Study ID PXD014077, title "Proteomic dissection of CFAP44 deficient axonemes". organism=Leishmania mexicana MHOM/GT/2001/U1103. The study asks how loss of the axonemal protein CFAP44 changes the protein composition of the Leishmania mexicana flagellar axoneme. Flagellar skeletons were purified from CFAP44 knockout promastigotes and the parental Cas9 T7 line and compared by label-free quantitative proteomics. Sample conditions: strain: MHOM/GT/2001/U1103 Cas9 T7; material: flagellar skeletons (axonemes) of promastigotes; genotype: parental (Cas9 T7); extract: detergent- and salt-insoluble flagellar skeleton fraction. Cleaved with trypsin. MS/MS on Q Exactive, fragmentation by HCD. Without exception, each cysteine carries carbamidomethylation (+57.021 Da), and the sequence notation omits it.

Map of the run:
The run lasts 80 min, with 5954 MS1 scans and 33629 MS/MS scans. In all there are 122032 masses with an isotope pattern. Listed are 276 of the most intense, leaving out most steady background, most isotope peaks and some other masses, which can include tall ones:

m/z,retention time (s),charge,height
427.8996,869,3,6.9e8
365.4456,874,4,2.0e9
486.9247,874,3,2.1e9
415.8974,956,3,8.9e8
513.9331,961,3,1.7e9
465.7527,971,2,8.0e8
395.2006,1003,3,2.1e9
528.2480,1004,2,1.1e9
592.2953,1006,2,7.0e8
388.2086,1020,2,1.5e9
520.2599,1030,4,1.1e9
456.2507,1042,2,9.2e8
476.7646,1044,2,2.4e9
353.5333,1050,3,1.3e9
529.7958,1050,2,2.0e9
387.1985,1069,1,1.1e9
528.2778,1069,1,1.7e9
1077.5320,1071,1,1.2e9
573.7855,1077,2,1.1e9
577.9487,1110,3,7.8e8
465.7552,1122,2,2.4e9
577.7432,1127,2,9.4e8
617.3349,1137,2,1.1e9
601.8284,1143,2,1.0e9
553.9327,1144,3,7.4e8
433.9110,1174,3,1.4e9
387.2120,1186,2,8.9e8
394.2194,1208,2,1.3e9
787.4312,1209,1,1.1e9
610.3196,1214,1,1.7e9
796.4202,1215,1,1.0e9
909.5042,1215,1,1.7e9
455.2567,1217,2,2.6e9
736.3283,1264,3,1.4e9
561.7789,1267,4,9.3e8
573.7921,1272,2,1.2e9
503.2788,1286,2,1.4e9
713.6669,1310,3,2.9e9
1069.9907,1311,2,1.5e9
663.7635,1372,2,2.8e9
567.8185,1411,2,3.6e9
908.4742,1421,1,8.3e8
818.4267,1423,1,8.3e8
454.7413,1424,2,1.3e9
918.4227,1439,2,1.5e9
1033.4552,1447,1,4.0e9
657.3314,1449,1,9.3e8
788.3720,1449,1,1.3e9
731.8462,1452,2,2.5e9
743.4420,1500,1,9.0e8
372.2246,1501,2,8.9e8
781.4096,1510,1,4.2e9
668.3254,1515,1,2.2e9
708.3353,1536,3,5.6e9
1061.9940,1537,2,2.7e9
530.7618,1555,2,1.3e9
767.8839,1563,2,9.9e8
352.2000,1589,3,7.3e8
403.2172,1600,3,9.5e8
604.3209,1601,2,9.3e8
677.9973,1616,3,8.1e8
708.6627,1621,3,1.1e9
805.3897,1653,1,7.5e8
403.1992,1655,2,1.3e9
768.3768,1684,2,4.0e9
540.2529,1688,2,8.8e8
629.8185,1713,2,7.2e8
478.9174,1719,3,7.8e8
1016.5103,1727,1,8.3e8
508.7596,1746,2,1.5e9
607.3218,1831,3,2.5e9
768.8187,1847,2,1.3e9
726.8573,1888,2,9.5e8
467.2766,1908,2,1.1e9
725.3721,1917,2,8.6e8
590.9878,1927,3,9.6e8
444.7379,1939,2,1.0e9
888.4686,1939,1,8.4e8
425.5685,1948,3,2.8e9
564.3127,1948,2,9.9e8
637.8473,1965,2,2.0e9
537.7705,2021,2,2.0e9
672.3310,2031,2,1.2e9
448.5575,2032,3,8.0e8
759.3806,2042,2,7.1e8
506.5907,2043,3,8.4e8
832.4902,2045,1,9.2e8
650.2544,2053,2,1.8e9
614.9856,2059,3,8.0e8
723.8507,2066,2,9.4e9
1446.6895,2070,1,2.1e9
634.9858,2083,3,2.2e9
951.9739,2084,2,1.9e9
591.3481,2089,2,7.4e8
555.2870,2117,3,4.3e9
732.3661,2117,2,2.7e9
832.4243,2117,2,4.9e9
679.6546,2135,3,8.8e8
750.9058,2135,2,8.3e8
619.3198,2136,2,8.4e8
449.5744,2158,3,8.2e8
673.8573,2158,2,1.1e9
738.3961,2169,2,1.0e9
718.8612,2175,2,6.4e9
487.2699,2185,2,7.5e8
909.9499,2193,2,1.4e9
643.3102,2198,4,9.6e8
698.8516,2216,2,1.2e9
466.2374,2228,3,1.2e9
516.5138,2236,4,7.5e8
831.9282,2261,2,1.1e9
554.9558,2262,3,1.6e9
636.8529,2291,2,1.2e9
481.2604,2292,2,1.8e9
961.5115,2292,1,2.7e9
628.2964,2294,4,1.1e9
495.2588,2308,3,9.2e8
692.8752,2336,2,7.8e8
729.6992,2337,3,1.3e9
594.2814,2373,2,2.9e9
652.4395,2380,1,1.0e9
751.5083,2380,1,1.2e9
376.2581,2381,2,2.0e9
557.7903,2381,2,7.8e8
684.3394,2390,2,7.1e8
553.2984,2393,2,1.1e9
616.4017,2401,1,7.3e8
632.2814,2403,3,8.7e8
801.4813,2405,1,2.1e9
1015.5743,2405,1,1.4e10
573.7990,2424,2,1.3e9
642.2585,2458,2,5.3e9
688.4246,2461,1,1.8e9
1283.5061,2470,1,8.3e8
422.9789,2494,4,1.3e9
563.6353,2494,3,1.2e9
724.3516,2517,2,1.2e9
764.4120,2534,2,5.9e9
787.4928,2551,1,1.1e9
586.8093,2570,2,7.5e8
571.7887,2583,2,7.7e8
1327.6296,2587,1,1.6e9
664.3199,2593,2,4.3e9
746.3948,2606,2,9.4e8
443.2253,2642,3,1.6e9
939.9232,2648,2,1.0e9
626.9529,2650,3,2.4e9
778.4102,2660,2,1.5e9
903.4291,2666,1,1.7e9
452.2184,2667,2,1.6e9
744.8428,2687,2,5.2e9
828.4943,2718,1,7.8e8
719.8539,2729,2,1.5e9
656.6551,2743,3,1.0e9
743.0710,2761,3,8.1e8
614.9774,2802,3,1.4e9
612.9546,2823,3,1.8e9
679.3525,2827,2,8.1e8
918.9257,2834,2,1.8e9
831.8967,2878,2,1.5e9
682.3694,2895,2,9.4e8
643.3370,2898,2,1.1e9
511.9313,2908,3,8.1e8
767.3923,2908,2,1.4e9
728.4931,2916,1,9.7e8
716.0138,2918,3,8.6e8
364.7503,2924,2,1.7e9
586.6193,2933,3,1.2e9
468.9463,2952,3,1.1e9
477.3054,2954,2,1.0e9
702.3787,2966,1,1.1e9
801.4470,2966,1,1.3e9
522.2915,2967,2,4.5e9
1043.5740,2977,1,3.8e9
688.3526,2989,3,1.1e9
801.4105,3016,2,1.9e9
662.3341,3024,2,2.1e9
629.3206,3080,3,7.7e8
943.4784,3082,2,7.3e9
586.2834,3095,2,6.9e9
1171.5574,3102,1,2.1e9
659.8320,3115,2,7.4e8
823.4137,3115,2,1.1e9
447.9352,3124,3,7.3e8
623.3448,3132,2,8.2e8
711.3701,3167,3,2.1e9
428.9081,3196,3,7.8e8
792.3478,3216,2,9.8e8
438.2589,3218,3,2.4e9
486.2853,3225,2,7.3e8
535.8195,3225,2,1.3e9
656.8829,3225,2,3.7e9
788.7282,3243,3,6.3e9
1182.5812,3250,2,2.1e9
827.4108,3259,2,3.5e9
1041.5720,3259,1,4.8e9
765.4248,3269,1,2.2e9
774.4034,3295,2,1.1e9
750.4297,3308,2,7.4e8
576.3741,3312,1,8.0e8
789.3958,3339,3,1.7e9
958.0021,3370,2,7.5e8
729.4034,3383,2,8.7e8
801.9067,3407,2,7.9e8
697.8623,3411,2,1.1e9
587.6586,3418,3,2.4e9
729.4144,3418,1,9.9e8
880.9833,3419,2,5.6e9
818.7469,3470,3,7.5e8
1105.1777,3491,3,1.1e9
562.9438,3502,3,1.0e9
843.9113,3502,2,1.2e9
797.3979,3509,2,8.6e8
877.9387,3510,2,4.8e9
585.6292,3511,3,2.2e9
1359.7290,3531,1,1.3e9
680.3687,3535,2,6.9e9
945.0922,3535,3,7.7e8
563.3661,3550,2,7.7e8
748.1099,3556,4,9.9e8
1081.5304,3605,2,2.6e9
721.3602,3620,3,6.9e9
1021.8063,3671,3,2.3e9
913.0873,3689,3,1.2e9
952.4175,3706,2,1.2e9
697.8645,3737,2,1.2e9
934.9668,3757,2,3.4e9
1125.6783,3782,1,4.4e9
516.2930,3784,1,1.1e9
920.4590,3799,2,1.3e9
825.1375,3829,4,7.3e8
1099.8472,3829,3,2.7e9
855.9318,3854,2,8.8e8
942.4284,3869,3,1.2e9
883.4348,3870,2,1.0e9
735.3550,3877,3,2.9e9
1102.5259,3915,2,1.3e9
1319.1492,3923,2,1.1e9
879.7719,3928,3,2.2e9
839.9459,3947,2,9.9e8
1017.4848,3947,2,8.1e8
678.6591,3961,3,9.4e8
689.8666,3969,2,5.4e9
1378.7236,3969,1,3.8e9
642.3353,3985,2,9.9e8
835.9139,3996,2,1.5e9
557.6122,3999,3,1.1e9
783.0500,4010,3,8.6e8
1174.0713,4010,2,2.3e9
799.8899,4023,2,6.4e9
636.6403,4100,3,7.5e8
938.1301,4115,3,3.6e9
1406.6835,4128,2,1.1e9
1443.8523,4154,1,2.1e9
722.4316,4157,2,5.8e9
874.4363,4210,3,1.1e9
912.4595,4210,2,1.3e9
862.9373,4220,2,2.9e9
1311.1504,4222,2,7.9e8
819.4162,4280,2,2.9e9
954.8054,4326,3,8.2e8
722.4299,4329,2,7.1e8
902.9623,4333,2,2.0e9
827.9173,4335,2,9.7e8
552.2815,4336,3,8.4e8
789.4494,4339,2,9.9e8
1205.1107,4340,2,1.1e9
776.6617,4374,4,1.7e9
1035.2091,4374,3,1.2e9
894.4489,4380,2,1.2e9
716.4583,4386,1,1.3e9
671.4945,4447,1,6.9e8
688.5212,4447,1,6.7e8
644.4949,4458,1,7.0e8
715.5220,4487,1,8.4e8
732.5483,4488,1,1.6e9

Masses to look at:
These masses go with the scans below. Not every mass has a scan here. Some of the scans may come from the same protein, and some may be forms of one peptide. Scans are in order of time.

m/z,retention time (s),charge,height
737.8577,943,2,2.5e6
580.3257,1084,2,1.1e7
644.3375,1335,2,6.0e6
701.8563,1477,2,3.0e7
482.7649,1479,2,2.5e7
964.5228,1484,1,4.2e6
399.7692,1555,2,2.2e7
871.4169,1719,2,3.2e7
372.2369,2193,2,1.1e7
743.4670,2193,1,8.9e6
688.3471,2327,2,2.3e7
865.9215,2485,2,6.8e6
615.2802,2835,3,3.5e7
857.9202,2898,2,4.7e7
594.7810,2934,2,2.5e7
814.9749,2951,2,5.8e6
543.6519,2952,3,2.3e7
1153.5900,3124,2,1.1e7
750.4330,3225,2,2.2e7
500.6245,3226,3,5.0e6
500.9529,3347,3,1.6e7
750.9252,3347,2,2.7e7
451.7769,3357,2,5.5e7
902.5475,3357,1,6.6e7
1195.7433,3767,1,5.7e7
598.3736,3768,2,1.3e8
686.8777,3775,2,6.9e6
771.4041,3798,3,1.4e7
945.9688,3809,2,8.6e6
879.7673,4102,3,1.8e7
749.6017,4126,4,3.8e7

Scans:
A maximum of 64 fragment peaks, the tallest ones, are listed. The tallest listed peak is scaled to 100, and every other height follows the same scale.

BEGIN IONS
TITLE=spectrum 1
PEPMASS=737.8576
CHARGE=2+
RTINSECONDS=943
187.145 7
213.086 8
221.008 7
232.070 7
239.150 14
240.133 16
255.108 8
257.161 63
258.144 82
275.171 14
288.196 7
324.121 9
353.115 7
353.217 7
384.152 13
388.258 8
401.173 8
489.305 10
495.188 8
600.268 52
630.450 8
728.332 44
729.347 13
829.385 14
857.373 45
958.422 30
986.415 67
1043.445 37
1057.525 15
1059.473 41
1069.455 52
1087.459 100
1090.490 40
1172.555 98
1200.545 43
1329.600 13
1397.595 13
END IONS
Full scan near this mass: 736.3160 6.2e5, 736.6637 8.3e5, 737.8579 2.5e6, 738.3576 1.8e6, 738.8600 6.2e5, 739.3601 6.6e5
Ranked matches: {"DREAQQEETIQK": 0.99}
Peak assignments: b2-NH3 at 255.108, y2-H2O at 257.161, y2-NH3 at 258.144, y2 at 275.171, b3-NH3 at 384.152, y3 at 388.258, b3 at 401.173, y4 at 489.305, b5 at 600.268, b6 at 728.332, p-NH3^2+ at 729.347, b7 at 857.373, a8 at 958.422, b8 at 986.415, y9-NH3 at 1057.525, a9 at 1059.473, b9-H2O at 1069.455, b9 at 1087.459, a10 at 1172.555, b10 at 1200.545

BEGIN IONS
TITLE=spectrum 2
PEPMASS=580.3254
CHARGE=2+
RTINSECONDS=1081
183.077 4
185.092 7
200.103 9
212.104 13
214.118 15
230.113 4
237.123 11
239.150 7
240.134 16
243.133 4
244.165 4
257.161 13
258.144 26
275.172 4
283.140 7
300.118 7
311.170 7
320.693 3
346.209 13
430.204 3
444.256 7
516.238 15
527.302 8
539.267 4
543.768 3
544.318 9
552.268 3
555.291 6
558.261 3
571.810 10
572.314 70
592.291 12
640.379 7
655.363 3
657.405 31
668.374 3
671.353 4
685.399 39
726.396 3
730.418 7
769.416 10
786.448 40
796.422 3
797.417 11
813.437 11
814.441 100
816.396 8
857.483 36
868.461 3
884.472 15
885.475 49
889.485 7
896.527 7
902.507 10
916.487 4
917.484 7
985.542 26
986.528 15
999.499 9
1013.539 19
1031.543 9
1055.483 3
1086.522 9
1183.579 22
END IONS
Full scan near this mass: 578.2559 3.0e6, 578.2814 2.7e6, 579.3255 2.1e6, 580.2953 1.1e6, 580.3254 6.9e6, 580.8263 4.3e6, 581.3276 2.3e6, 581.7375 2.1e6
Ranked matches: {"RLSSQLEAQK": 0.99}
Peak assignments: int AQ at 200.103, int LE at 243.133, y2-H2O at 257.161, y2-NH3 at 258.144, y2 at 275.172, y3 at 346.209, b4 at 444.256, a5 at 544.318, b5-NH3 at 555.291, p-NH3^2+ at 571.810, b5 at 572.314, a6 at 657.405, b6-NH3 at 668.374, b6 at 685.399, a7 at 786.448, b7-NH3 at 797.417, b7 at 814.441, a8 at 857.483, b8-NH3 at 868.461, b8 at 885.475, a9 at 985.542, b9 at 1013.539

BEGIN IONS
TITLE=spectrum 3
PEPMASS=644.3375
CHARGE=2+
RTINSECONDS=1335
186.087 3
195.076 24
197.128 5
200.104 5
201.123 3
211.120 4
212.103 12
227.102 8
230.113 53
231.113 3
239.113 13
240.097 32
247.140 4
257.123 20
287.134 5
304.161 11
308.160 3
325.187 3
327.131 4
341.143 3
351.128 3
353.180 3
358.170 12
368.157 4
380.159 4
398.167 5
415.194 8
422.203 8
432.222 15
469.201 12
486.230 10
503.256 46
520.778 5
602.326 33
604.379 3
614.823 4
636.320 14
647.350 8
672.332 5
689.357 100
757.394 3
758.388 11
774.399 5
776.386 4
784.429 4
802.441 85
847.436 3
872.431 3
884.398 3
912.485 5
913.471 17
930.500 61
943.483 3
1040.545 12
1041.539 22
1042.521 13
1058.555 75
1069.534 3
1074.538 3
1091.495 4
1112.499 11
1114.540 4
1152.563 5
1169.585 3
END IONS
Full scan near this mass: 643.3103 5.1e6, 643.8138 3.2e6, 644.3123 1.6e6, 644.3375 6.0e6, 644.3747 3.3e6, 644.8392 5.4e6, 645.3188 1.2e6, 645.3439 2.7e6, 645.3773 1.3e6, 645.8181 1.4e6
Ranked matches: {"TQQQLSVAQER": 0.99}
Peak assignments: int AQ at 200.104, int LS at 201.123, b2-H2O at 212.103, b2 at 230.113, int QQ at 257.123, y2-NH3 at 287.134, y2 at 304.161, b3-NH3 at 341.143, b3 at 358.170, y3-NH3 at 415.194, y3 at 432.222, b4-NH3 at 469.201, b4 at 486.230, y4 at 503.256, y9-H2O^2+ at 520.778, y5 at 602.326, y6-NH3 at 672.332, y6 at 689.357, y7-H2O at 784.429, y7 at 802.441, y8-H2O at 912.485, y8-NH3 at 913.471, y8 at 930.500, y9-H2O at 1040.545, y9-NH3 at 1041.539, y9 at 1058.555, y10-NH3 at 1169.585

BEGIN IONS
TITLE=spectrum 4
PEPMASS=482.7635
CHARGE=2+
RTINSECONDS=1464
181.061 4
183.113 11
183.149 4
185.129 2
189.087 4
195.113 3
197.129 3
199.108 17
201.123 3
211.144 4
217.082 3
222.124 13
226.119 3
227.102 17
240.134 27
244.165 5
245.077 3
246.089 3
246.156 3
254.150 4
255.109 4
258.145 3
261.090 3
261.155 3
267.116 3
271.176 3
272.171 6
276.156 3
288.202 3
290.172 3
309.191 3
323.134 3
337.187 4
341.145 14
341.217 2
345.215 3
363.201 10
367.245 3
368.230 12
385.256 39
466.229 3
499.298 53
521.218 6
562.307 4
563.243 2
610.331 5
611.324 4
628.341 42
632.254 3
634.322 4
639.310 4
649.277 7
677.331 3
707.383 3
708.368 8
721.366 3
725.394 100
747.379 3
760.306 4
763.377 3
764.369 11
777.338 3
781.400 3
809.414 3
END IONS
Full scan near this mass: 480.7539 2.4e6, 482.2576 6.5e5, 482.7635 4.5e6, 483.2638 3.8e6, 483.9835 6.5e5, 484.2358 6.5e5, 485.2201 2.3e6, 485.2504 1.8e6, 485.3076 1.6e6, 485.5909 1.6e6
Ranked matches: {"[Gln->pyro-Glu]-QKPENPLR": 0.99}
Peak assignments: int PL-CO at 183.149, int PE-CO at 199.108, int PL at 211.144, b2-H2O at 222.124, int PE at 227.102, b2 at 240.134, y2-NH3 at 271.176, y2 at 288.202, a3 at 309.191, int PEN-H2O at 323.134, b3 at 337.187, int PEN at 341.145, y6^2+ at 363.201, y3-H2O at 367.245, y3-NH3 at 368.230, y3 at 385.256, b4 at 466.229, y4 at 499.298, b5-NH3 at 563.243, y5-H2O at 610.331, y5 at 628.341, b6 at 677.331, y6-H2O at 707.383, y6-NH3 at 708.368, y6 at 725.394

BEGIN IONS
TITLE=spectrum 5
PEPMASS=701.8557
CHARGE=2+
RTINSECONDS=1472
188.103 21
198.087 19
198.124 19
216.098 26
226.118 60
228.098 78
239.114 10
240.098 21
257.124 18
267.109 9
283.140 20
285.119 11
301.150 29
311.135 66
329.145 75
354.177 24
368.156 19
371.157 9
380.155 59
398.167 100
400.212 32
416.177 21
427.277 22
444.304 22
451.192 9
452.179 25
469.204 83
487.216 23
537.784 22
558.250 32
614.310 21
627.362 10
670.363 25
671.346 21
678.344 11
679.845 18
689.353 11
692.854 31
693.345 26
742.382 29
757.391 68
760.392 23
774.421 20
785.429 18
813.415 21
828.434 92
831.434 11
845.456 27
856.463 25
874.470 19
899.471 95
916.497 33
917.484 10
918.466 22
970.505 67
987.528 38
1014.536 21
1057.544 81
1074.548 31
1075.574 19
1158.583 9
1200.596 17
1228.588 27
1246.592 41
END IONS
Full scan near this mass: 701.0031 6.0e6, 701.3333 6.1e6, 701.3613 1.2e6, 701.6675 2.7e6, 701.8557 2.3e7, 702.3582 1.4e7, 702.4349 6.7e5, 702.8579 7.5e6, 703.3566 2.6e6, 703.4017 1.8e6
Ranked matches: {"[Acetyl]-ANTSAAASNELRR": 0.99}
Peak assignments: int NT-CO at 188.103, int NT-H2O at 198.087, int NT at 216.098, b2 at 228.098, a3 at 301.150, b3-H2O at 311.135, b3 at 329.145, b4-H2O at 398.167, b4 at 416.177, y3-NH3 at 427.277, y3 at 444.304, b5-H2O at 469.204, b5 at 487.216, y10^2+ at 537.784, b6 at 558.250, y5-NH3 at 670.363, p-H2O^2+ at 692.854, p-NH3^2+ at 693.345, y6-NH3 at 757.391, y6 at 774.421, y7-NH3 at 828.434, y7 at 845.456, y8-NH3 at 899.471, y8 at 916.497, y9-NH3 at 970.505, y9 at 987.528, y10-NH3 at 1057.544, y11-NH3 at 1158.583, a12 at 1200.596, b12 at 1228.588

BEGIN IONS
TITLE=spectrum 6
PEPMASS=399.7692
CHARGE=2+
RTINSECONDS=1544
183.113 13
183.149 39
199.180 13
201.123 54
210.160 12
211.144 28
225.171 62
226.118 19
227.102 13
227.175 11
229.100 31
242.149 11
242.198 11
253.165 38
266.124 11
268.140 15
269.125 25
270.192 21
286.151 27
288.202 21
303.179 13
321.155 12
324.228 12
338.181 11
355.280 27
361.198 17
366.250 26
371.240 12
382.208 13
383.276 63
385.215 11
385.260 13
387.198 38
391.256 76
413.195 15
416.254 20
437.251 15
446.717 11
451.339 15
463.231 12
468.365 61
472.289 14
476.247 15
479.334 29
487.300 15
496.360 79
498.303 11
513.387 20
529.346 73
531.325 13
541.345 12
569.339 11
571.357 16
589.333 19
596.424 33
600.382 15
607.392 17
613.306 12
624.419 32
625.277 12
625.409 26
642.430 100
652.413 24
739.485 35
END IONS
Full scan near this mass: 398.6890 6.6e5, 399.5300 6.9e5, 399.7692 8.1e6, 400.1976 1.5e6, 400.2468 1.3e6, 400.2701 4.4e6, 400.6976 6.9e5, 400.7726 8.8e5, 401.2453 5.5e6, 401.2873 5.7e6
Ranked matches: {"RIAAVLR": 0.30, "none of these": 0.70}
Peak assignments: int AAV at 242.149, a2 at 242.198, b2-NH3 at 253.165, b2 at 270.192, y2 at 288.202, p-NH3^2+ at 391.256, y5 at 529.346, a6 at 596.424, b6-NH3 at 607.392, b6 at 624.419, y6-NH3 at 625.409, y6 at 642.430

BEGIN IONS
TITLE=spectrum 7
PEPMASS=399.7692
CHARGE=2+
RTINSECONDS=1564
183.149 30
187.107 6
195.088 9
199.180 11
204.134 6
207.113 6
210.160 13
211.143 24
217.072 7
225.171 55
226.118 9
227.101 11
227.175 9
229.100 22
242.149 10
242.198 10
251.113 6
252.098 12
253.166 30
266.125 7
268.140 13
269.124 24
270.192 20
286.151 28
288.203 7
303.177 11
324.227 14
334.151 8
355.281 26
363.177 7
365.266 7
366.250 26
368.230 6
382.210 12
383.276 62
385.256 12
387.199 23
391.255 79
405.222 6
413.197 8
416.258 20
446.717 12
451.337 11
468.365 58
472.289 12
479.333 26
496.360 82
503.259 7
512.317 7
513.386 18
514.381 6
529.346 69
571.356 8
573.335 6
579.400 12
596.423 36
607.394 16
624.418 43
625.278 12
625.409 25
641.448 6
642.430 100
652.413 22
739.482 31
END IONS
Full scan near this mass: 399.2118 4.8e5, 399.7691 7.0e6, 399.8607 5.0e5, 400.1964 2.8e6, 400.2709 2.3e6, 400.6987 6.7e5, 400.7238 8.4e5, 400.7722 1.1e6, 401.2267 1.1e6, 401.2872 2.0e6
Ranked matches: {"RIAAVLR": 0.35, "none of these": 0.65}
Peak assignments: int AAV at 242.149, a2 at 242.198, b2-NH3 at 253.166, b2 at 270.192, y2 at 288.203, p-NH3^2+ at 391.255, y5-NH3 at 512.317, y5 at 529.346, a6 at 596.423, b6-NH3 at 607.394, b6 at 624.418, y6-NH3 at 625.409, y6 at 642.430

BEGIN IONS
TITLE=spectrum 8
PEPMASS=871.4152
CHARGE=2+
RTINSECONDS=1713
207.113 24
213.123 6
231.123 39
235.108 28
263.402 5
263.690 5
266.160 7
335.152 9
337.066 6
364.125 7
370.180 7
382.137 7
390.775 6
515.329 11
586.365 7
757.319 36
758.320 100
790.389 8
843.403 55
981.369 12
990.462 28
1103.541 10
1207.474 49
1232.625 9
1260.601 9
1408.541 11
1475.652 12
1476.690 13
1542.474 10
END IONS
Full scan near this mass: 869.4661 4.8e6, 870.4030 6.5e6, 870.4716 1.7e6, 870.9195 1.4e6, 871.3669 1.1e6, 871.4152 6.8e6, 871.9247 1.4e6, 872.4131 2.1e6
Ranked matches: {"KHEDQIAECDAVLGR isolated at M+1": 0.50, "KHEDQ[Deamidated]IAECDAVLGR": 0.30, "none of these": 0.20}
Peak assignments for the leading candidate: b2 at 266.160, y5 at 515.329, y7 at 790.389, y9 at 990.462, y10 at 1103.541, y13 at 1475.652

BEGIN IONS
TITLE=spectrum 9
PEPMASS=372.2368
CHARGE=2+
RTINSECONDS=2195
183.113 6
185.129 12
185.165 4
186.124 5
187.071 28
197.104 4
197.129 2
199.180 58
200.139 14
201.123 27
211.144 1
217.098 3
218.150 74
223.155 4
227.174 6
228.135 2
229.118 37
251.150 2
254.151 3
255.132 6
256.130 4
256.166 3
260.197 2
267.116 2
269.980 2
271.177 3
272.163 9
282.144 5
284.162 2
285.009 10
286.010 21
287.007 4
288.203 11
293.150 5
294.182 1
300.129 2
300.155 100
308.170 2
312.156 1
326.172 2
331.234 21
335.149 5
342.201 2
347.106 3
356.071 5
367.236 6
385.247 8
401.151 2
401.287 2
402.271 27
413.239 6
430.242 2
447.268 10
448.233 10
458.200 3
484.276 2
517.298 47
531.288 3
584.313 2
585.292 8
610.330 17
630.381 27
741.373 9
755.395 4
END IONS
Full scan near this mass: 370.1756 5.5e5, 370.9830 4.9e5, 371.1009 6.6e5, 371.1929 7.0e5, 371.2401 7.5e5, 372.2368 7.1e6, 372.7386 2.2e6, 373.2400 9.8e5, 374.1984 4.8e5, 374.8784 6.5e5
Ranked matches: {"LLDALAK": 0.99}
Peak assignments: int AL at 185.129, int DA at 187.071, a2 at 199.180, y2-H2O at 200.139, y2-NH3 at 201.123, y2 at 218.150, b2 at 227.174, int LD at 229.118, int ALA at 256.166, int LDA at 300.155, y3 at 331.234, b3 at 342.201, y4-NH3 at 385.247, y4 at 402.271, b4 at 413.239, y5 at 517.298, y6 at 630.381

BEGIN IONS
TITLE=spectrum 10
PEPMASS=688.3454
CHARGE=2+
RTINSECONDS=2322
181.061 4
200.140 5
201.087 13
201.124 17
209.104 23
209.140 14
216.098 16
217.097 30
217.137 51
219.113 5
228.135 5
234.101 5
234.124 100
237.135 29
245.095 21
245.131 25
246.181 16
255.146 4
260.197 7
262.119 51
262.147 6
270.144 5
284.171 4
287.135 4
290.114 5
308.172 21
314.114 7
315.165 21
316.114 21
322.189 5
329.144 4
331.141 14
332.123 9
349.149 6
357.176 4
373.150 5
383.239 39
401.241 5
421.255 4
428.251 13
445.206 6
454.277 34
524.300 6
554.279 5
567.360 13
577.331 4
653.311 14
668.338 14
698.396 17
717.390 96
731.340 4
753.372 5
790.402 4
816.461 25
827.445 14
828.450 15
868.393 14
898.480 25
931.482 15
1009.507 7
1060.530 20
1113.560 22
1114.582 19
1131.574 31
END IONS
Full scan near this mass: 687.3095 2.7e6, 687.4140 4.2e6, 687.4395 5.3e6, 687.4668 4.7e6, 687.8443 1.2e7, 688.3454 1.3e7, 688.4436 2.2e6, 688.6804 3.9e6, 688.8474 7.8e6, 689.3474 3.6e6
Ranked matches: {"MLAEDVPTSAVSR": 0.90}
Peak assignments: a2 at 217.137, b2 at 245.131, y2 at 262.147, int AED at 316.114, int PTSA at 357.176, b4 at 445.206, y7 at 717.390, y8 at 816.461, y9 at 931.482, y10 at 1060.530, y11-H2O at 1113.560, y11 at 1131.574
Apparently also in the isolation window: NFSQAEMIAHVK [z=2] - y2 at 246.181, b2 at 262.119, b3 at 349.149, y3 at 383.239, y4 at 454.277, y5 at 567.360, y7 at 827.445, y8 at 898.480

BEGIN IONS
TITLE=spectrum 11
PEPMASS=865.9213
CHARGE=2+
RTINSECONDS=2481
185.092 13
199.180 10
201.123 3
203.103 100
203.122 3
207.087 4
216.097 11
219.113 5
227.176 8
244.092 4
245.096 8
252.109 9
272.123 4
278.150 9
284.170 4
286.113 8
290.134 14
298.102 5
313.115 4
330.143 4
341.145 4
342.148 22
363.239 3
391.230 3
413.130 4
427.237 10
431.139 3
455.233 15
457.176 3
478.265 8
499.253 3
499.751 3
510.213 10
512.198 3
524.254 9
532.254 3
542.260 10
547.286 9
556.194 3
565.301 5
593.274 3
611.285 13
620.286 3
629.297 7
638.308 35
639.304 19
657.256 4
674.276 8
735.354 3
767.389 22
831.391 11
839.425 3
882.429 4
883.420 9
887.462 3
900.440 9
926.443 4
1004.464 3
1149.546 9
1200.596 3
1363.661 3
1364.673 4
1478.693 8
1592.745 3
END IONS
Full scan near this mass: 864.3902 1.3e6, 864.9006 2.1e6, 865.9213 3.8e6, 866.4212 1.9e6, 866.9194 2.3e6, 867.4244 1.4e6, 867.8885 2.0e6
Ranked matches: {"LLTNNTQDPPM[Oxidation]ISSPS": 0.90}
Peak assignments: y2-H2O at 185.092, a2 at 199.180, y2 at 203.103, b2 at 227.176, y3-H2O at 272.123, y3 at 290.134, int TNN at 330.143, int QDP at 341.145, int PPM[Oxidation] at 342.148, int PPM[Oxidation]I at 455.233, int DPPM[Oxidation] at 457.176, int PPM[Oxidation]IS at 542.260, int PPM[Oxidation]ISS at 629.297, y8-CH4SO at 767.389, y8 at 831.391, b8-H2O at 882.429, b8-NH3 at 883.420, b8 at 900.440

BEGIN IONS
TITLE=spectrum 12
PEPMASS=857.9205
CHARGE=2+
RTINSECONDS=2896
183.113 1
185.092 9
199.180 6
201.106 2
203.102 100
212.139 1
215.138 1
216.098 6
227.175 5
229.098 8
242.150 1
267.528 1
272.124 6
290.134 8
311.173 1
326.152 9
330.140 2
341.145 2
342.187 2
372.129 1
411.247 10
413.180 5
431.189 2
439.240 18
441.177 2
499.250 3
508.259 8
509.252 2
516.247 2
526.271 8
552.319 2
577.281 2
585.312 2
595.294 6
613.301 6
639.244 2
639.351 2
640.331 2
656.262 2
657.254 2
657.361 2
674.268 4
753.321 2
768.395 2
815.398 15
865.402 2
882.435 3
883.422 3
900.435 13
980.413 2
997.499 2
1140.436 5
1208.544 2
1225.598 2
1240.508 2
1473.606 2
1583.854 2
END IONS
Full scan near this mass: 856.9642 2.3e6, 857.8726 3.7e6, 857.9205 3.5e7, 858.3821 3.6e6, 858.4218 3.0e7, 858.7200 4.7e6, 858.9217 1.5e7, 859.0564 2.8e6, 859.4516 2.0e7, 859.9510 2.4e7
Relative to scan 11, this peptide measures about 16.00 Da lighter. Shared peaks include scan 11's b2, b8, y2 and y3. Shifted by that mass: that scan's y8 to 815.398.
Ranked matches: {"LLTNNTQDPPMISSPS": 0.90}
Peak assignments: y2-H2O at 185.092, a2 at 199.180, y2 at 203.102, int LT at 215.138, int TN at 216.098, b2 at 227.175, y3-H2O at 272.124, y3 at 290.134, int PPM at 326.152, int TNN at 330.140, int QDP at 341.145, int PMI at 342.187, int TNNT at 431.189, int PPMI at 439.240, int DPPM at 441.177, int PMISS at 516.247, int PPMIS at 526.271, int PPMISS at 613.301, b6-H2O at 639.351, b6-NH3 at 640.331, b6 at 657.361, b7-NH3 at 768.395, y8 at 815.398, b8-H2O at 882.435, b8-NH3 at 883.422, b8 at 900.435, b9 at 997.499, b11-NH3 at 1208.544, b11 at 1225.598

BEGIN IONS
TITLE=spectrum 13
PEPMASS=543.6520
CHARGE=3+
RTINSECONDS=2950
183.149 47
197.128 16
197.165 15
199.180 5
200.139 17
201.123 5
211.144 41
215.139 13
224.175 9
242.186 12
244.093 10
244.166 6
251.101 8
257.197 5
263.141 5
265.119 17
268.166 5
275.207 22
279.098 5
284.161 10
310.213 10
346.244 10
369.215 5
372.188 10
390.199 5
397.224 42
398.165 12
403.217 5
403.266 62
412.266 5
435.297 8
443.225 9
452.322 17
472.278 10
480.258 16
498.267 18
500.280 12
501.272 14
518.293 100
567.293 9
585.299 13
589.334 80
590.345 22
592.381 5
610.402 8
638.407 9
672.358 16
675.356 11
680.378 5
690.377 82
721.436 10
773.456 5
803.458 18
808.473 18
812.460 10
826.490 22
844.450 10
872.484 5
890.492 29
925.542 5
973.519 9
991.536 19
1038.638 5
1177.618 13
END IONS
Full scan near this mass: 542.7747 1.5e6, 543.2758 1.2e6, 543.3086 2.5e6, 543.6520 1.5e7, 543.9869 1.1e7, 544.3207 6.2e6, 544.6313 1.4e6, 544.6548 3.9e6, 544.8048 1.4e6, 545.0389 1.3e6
Ranked matches: {"KLPLWTSLTAN[Deamidated]GAKK": 0.99}
Peak assignments: int LP-CO at 183.149, int LT-H2O at 197.128, int AK at 200.139, int SL at 201.123, int LP at 211.144, int LT at 215.139, b2-H2O at 224.175, b2 at 242.186, int AN[Deamidated]G at 244.093, y2-H2O at 257.197, y2 at 275.207, y3 at 346.244, int N[Deamidated]GAK at 372.188, int PLW at 397.224, int TSLT at 403.217, y4 at 403.266, b4-NH3 at 435.297, b4 at 452.322, int PLWT at 498.267, y5 at 518.293, int PLWTS at 585.299, y6 at 589.334, a5 at 610.402, b5 at 638.407, y7 at 690.377, b6-H2O at 721.436, y8 at 803.458, b7-H2O at 808.473, y9-H2O at 872.484, y9 at 890.492, y10 at 991.536, y11 at 1177.618

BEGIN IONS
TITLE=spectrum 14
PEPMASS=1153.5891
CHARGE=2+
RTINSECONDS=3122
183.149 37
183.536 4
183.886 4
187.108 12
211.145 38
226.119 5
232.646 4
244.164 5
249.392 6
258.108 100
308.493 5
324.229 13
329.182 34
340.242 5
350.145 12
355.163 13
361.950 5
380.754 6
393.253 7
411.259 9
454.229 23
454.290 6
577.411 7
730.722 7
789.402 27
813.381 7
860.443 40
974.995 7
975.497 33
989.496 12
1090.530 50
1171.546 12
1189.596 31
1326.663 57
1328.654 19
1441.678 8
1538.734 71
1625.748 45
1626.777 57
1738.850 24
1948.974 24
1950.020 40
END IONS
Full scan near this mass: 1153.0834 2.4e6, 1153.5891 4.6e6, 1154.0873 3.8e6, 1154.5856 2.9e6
Ranked matches: {"AADVPIISPDHVTEAGAQVMQR isolated at M+1": 0.99}
Peak assignments: int PI-CO at 183.149, int PI at 211.145, b3 at 258.108, int PII at 324.229, int PDH at 350.145, int PIIS at 411.259, b5 at 454.229, y7 at 789.402, y15^2+ at 813.381, y8 at 860.443, y18^2+ at 974.995, y18^2+ 13C at 975.497, y10 at 1090.530, y11 at 1189.596, y12 at 1326.663, y13 at 1441.678, y14 at 1538.734, y15 at 1625.748, y16 at 1738.850, y18 at 1948.974

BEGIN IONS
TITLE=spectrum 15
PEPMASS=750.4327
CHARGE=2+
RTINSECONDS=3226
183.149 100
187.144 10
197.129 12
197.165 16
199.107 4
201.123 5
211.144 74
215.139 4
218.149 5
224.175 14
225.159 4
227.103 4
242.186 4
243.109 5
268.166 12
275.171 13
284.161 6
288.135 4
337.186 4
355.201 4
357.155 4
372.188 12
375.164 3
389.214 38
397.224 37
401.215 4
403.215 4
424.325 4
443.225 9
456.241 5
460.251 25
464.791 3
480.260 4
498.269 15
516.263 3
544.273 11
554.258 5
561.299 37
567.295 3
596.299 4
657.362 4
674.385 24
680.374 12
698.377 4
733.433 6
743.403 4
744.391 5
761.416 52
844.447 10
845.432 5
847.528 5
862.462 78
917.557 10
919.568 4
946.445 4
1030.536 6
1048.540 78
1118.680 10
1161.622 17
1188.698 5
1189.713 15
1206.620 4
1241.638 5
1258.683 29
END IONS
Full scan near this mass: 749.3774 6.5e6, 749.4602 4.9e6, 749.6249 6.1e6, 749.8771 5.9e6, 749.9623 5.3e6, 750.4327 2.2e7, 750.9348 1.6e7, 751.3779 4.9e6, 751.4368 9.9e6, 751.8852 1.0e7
Compared with scan 13, this peptide measures about 129.08 Da lighter. Shared peaks include that scan's b2. Moved by the same mass: scan 13's y5 to 389.214 (y4 here), y6 to 460.251 (y5 here), y7 to 561.299 (y6 here), y8 to 674.385 (y7 here), y9 to 761.416 (y8 here).
Ranked matches: {"KLPLWTSLTANGAK": 0.99}
Peak assignments: int LP-CO at 183.149, int LT-CO at 187.144, int LT-H2O at 197.129, y2-NH3 at 201.123, int LP at 211.144, int LT at 215.139, y2 at 218.149, b2-H2O at 224.175, b2-NH3 at 225.159, b2 at 242.186, int ANG at 243.109, y3 at 275.171, int WT at 288.135, int WTS-H2O at 357.155, y4-NH3 at 372.188, int WTS at 375.164, y4 at 389.214, int PLW at 397.224, int TSLT at 403.215, y5-NH3 at 443.225, y5 at 460.251, int PLWT at 498.269, y10-NH3^2+ at 516.263, y6-NH3 at 544.273, y6 at 561.299, y7-NH3 at 657.362, y7 at 674.385, y8-H2O at 743.403, y8-NH3 at 744.391, y8 at 761.416, y9-H2O at 844.447, y9-NH3 at 845.432, y9 at 862.462, y10-H2O at 1030.536, y10 at 1048.540, y11 at 1161.622, y12 at 1258.683

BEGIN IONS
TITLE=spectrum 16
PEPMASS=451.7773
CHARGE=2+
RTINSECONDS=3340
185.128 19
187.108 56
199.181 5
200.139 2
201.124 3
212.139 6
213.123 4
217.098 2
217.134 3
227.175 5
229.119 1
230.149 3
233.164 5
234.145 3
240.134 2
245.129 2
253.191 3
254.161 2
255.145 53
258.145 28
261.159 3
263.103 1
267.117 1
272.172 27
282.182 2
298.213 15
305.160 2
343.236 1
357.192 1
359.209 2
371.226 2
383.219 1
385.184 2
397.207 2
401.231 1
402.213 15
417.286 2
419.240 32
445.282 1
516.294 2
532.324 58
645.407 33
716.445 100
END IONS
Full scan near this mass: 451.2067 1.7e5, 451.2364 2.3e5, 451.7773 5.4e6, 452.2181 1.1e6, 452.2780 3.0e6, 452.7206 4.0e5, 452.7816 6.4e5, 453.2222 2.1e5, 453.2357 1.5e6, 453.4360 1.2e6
Ranked matches: {"SVALLFPR": 0.99}
Peak assignments: int AL at 185.128, b2 at 187.108, int LL-CO at 199.181, int FP-CO at 217.134, int LL at 227.175, a3 at 230.149, int LF-CO at 233.164, b3-H2O at 240.134, int FP at 245.129, y2-H2O at 254.161, y2-NH3 at 255.145, b3 at 258.145, int LF at 261.159, y2 at 272.172, int ALL at 298.213, a4 at 343.236, b4 at 371.226, y3-H2O at 401.231, y3-NH3 at 402.213, y3 at 419.240, int ALLF at 445.282, y4 at 532.324, y5 at 645.407, y6 at 716.445

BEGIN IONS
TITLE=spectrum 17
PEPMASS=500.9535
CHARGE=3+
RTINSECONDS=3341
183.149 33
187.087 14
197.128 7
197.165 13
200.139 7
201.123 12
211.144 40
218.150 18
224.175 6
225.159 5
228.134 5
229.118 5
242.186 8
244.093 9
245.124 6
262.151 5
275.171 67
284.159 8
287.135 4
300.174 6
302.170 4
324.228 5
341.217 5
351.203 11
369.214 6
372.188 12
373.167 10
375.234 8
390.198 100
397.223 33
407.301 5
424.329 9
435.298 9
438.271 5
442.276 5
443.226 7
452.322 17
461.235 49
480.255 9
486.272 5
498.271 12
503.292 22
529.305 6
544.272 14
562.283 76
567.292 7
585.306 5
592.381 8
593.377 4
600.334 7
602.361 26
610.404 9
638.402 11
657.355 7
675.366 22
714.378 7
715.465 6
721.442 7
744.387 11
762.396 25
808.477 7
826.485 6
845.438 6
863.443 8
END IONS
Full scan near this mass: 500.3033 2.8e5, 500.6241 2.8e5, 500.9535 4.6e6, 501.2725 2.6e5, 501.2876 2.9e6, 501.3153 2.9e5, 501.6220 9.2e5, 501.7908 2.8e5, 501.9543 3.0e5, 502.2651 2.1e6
Against scan 15, this peptide measures about 0.99 Da heavier. Recurring here: that scan's b2, y2 and y3. Moved by the same mass: that scan's y4 to 390.198, y5 to 461.235, y6 to 562.283, y7 to 675.366, y8 to 762.396.
Ranked matches: {"KLPLWTSLTAN[Deamidated]GAK": 0.99}
Peak assignments: int LP-CO at 183.149, y4-NH3^2+ at 187.087, y2-H2O at 200.139, y2-NH3 at 201.123, int LP at 211.144, y2 at 218.150, b2-H2O at 224.175, b2-NH3 at 225.159, b2 at 242.186, int AN[Deamidated]G at 244.093, y3 at 275.171, int TSL-H2O at 284.159, int TSL at 302.170, int LPL at 324.228, y4-H2O at 372.188, y4-NH3 at 373.167, y4 at 390.198, int PLW at 397.223, a4 at 424.329, b4-NH3 at 435.298, b4 at 452.322, y5 at 461.235, int PLWT at 498.271, y6-H2O at 544.272, y6 at 562.283, int PLWTS at 585.306, a5 at 610.404, b5 at 638.402, y7-H2O at 657.355, y7 at 675.366, b6-H2O at 721.442, y8-H2O at 744.387, y8 at 762.396, b7-H2O at 808.477, b7 at 826.485, y9-H2O at 845.438, y9 at 863.443

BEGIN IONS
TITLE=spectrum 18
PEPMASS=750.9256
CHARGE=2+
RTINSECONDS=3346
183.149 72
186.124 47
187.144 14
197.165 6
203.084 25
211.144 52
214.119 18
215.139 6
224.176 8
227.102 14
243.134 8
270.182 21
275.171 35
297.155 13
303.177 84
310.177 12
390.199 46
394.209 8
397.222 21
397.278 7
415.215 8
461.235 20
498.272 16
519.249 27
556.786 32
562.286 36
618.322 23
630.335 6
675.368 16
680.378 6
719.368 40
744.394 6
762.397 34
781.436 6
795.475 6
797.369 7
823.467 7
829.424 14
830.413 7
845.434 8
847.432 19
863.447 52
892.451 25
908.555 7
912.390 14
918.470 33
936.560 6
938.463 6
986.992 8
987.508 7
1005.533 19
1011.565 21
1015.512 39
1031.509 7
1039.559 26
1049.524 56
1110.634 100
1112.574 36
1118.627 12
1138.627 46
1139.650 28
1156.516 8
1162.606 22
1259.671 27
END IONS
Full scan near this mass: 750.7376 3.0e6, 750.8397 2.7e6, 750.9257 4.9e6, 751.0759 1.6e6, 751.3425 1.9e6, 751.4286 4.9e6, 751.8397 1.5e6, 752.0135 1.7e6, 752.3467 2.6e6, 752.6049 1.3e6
The same neutral mass as scan 17, in a different charge state and at about the same time. The peaks in common include scan 17's y3, y4, y5, y6, y7, y8 and y9.
Ranked matches: {"KLPLWTSLTAN[Deamidated]GAK": 0.98}
Peak assignments: b2-H2O at 224.176, y3 at 275.171, y4 at 390.199, int PLW at 397.222, y5 at 461.235, int PLWT at 498.272, y6 at 562.286, y12^2+ at 630.335, y7 at 675.368, y8-H2O at 744.394, y8 at 762.397, y9-H2O at 845.434, y9 at 863.447, y10-H2O at 1031.509, y10 at 1049.524, y11 at 1162.606, y12 at 1259.671

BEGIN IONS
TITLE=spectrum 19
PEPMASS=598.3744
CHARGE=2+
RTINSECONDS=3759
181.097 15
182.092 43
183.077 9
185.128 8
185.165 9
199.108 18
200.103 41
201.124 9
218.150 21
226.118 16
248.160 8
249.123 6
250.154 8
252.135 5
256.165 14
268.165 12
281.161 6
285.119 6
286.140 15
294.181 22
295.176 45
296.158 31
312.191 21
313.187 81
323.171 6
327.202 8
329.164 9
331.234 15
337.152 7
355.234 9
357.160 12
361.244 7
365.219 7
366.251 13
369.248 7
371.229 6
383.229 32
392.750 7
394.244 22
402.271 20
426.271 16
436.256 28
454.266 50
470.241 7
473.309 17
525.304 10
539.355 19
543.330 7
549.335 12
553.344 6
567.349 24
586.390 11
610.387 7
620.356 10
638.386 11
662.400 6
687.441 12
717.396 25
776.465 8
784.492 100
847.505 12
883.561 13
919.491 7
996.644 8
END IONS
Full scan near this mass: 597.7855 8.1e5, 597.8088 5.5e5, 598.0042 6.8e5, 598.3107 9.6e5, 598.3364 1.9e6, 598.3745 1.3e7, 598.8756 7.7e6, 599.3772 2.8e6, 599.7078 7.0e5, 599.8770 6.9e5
Ranked matches: {"QALVPTLAALAK": 0.99}
Peak assignments: int PT-H2O at 181.097, b2-H2O at 182.092, b2-NH3 at 183.077, int AL at 185.128, int PT at 199.108, b2 at 200.103, y2-NH3 at 201.124, y2 at 218.150, int LAA at 256.165, int PTL-H2O at 294.181, b3-H2O at 295.176, b3-NH3 at 296.158, int PTL at 312.191, b3 at 313.187, int AALA at 327.202, y3 at 331.234, int LAAL at 369.248, int PTLA at 383.229, y8^2+ at 392.750, b4-H2O at 394.244, y4 at 402.271, int PTLAA at 454.266, y5 at 473.309, int PTLAAL at 567.349, y6 at 586.390, y7 at 687.441, b8-H2O at 776.465, y8 at 784.492, b9-H2O at 847.505, y9 at 883.561, y10 at 996.644

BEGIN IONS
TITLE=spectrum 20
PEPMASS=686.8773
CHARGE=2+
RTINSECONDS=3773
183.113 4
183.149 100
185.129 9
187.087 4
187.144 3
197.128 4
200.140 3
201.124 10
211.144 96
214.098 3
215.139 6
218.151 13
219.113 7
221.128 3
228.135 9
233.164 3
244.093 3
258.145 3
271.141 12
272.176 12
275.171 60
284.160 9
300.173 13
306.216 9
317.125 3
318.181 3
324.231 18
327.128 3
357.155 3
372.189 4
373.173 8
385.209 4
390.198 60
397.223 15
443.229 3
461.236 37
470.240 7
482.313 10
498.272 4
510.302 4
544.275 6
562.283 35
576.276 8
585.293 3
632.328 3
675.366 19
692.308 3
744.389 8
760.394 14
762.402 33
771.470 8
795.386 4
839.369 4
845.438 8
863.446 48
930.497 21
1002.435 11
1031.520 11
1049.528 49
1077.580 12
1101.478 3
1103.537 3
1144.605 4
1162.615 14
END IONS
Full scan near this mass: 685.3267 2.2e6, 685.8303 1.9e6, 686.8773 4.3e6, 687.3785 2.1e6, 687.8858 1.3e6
Relative to scan 18, this peptide measures about 128.10 Da lighter. The peaks in common include scan 18's y4, y5, y6, y7, y8, y9, y10 and y11.
Ranked matches: {"LPLWTSLTAN[Deamidated]GAK": 0.99}
Peak assignments: a2 at 183.149, int LT-CO at 187.144, int LT-H2O at 197.128, y2-H2O at 200.140, y2-NH3 at 201.124, b2 at 211.144, int LT at 215.139, y2 at 218.151, int AN[Deamidated]G at 244.093, y3-NH3 at 258.145, int LW-CO at 272.176, y3 at 275.171, int LW at 300.173, b3-H2O at 306.216, b3 at 324.231, y4-H2O at 372.189, y4-NH3 at 373.173, y4 at 390.198, int PLW at 397.223, y5 at 461.236, a4 at 482.313, int PLWT at 498.272, b4 at 510.302, y6-H2O at 544.275, y6 at 562.283, y7 at 675.366, y8-H2O at 744.389, y8 at 762.402, y9-H2O at 845.438, y9 at 863.446, y10-H2O at 1031.520, y10 at 1049.528, y11-H2O at 1144.605, y11 at 1162.615

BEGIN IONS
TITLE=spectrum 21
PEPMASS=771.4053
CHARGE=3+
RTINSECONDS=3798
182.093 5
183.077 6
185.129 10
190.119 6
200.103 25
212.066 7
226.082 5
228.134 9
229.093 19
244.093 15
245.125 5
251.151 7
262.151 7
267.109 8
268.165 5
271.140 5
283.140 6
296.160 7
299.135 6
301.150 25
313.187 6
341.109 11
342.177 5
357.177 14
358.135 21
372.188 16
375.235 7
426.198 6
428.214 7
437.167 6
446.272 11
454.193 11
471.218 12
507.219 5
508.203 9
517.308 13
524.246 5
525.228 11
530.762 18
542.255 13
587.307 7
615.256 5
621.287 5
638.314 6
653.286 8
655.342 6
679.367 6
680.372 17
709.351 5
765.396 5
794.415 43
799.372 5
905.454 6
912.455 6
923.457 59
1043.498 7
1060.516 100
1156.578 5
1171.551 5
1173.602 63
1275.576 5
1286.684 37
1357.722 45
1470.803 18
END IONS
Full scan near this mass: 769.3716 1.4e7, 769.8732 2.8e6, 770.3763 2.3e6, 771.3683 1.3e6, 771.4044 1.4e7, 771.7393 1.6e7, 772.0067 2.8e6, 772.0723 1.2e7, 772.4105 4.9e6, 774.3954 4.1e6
Ranked matches: {"TAQALNNELALLHENYAALSR": 0.99}
Peak assignments: int AL at 185.129, int AQ at 200.103, int NE-H2O at 226.082, int LN at 228.134, int NN at 229.093, int NE at 244.093, y2-NH3 at 245.125, int LH at 251.151, y2 at 262.151, int HE at 267.109, int AQA at 271.140, b3-H2O at 283.140, b3 at 301.150, int QAL at 313.187, int LNN at 342.177, int NEL at 357.177, int NNE at 358.135, b4 at 372.188, y3 at 375.235, int NELA at 428.214, y4 at 446.272, int LNNE at 471.218, y5 at 517.308, y9^2+ at 530.762, y10^2+ at 587.307, y12^2+ at 679.367, y6 at 680.372, p-H2O^3+ at 765.396, y7 at 794.415, y8-H2O at 905.454, y8 at 923.457, y9-NH3 at 1043.498, y9 at 1060.516, y10-NH3 at 1156.578, y10 at 1173.602, y11 at 1286.684, y12 at 1357.722, y13 at 1470.803

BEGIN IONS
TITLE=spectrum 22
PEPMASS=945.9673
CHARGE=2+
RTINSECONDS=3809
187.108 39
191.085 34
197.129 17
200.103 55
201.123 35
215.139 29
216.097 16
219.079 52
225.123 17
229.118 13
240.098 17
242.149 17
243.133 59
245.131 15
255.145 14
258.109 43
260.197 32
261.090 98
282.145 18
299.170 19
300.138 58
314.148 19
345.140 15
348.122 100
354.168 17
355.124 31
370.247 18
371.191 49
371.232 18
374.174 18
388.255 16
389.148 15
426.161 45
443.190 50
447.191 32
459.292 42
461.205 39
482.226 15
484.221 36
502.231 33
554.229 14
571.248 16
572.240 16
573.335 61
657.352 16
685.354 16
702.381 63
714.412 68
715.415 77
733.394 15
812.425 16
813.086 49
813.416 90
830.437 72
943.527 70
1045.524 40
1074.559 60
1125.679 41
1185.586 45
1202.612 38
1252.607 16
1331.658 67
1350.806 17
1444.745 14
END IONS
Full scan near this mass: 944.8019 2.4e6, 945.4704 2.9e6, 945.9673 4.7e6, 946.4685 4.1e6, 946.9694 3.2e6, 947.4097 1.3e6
Ranked matches: {"VSMELEQMIQENAQLK": 0.99}
Peak assignments: b2 at 187.108, y2 at 260.197, b3-H2O at 300.138, int NAQ at 314.148, int SME at 348.122, y3-H2O at 370.247, int LEQ at 371.191, y3-NH3 at 371.232, int MEL at 374.174, y3 at 388.255, int EQM at 389.148, int QENA at 443.190, b4 at 447.191, y4 at 459.292, int SMEL at 461.205, int LEQM at 502.231, y5 at 573.335, y6-NH3 at 685.354, y6 at 702.381, y7-H2O at 812.425, y7-NH3 at 813.416, y7 at 830.437, y8 at 943.527, y9 at 1074.559, y10-NH3 at 1185.586, y10 at 1202.612, y11 at 1331.658, y12 at 1444.745

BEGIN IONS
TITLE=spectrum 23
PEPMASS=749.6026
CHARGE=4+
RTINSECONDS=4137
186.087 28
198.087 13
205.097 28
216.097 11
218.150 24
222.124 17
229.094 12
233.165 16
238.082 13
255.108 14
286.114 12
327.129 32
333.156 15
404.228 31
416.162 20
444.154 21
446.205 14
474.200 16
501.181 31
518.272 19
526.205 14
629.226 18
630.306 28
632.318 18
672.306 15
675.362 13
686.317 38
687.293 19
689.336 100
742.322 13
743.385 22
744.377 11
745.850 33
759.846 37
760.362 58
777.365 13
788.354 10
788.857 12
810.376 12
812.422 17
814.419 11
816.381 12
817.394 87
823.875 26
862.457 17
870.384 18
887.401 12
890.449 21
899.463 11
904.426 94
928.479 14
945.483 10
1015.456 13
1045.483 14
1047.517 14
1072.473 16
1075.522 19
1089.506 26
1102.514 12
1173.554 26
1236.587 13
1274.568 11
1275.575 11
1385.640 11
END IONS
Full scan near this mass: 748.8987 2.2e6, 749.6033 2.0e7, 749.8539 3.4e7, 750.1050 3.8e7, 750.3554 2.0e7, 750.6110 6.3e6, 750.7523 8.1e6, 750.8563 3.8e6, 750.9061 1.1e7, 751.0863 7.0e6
Ranked matches: none found

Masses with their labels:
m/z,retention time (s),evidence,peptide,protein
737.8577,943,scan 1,DREAQQEETIQK,Flagellum transition zone component (E9AU57)
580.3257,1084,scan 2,RLSSQLEAQK,Uncharacterized protein (E9B748)
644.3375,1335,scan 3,TQQQLSVAQER,Flagellum transition zone component (E9AU57)
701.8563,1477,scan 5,[Acetyl]-ANTSAAASNELRR,Uncharacterized protein (E9B748)
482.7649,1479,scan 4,[Gln->pyro-Glu]-QKPENPLR,Uncharacterized protein (E9APC9)
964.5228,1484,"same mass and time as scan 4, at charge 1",[Gln->pyro-Glu]-QKPENPLR,Uncharacterized protein (E9APC9)
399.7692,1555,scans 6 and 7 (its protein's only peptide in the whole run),RIAAVLR (only a guess),"Cullin family profile domain-containing protein (E9B1X2), if the peptide is right (rests on one peptide)"
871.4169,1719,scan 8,KHEDQIAECDAVLGR isolated at M+1 (uncertain),"Uncharacterized protein (E9B748), if the peptide is right"
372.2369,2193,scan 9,LLDALAK,Uncharacterized protein (E9B748)
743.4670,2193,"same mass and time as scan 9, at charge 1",LLDALAK,Uncharacterized protein (E9B748)
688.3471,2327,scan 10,MLAEDVPTSAVSR,Uncharacterized protein (E9APC9)
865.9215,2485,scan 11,LLTNNTQDPPM[Oxidation]ISSPS,Uncharacterized protein (E9APC9)
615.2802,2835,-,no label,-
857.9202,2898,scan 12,LLTNNTQDPPMISSPS,Uncharacterized protein (E9APC9)
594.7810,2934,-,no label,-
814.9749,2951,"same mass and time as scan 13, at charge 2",KLPLWTSLTAN[Deamidated]GAKK,Uncharacterized protein (E9APC9)
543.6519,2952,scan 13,KLPLWTSLTAN[Deamidated]GAKK,Uncharacterized protein (E9APC9)
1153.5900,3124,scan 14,AADVPIISPDHVTEAGAQVMQR isolated at M+1,Uncharacterized protein (E9B748)
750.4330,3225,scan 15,KLPLWTSLTANGAK,Uncharacterized protein (E9APC9)
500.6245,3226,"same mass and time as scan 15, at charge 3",KLPLWTSLTANGAK,Uncharacterized protein (E9APC9)
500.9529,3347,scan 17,KLPLWTSLTAN[Deamidated]GAK,Uncharacterized protein (E9APC9)
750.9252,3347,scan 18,KLPLWTSLTAN[Deamidated]GAK,Uncharacterized protein (E9APC9)
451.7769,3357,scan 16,SVALLFPR,Uncharacterized protein (E9APC9)
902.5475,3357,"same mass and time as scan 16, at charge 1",SVALLFPR,Uncharacterized protein (E9APC9)
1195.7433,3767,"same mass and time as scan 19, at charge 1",QALVPTLAALAK,Uncharacterized protein (E9APC9)
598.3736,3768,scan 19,QALVPTLAALAK,Uncharacterized protein (E9APC9)
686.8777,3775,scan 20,LPLWTSLTAN[Deamidated]GAK,Uncharacterized protein (E9APC9)
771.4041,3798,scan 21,TAQALNNELALLHENYAALSR,Uncharacterized protein (E9B748)
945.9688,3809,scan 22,VSMELEQMIQENAQLK,Uncharacterized protein (E9B748)
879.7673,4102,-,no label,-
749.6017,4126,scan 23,no label,-

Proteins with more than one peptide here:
- Scans 1 and 3: 2 peptides of Flagellum transition zone component (LMXM_36_6220, E9AU57). These scans cover residues 495-505 and 585-596 of its 1474 residues.
- Scans 2, 5, 9, 14, 21 and 22: 6 peptides of Uncharacterized protein (LMXM_34_5220, E9B748). These scans cover residues 2-14, 39-48, 130-151, 159-165, 239-259 and 293-308 of its 318 residues. Scan 8 may belong here too.
- Scans 4, 10, 11, 12, 13, 15, 16, 17, 18, 19 and 20: 8 peptides of Uncharacterized protein (LMXM_13_1050, E9APC9). These scans cover residues 150-185, 194-213 and 219-234 of its 234 residues.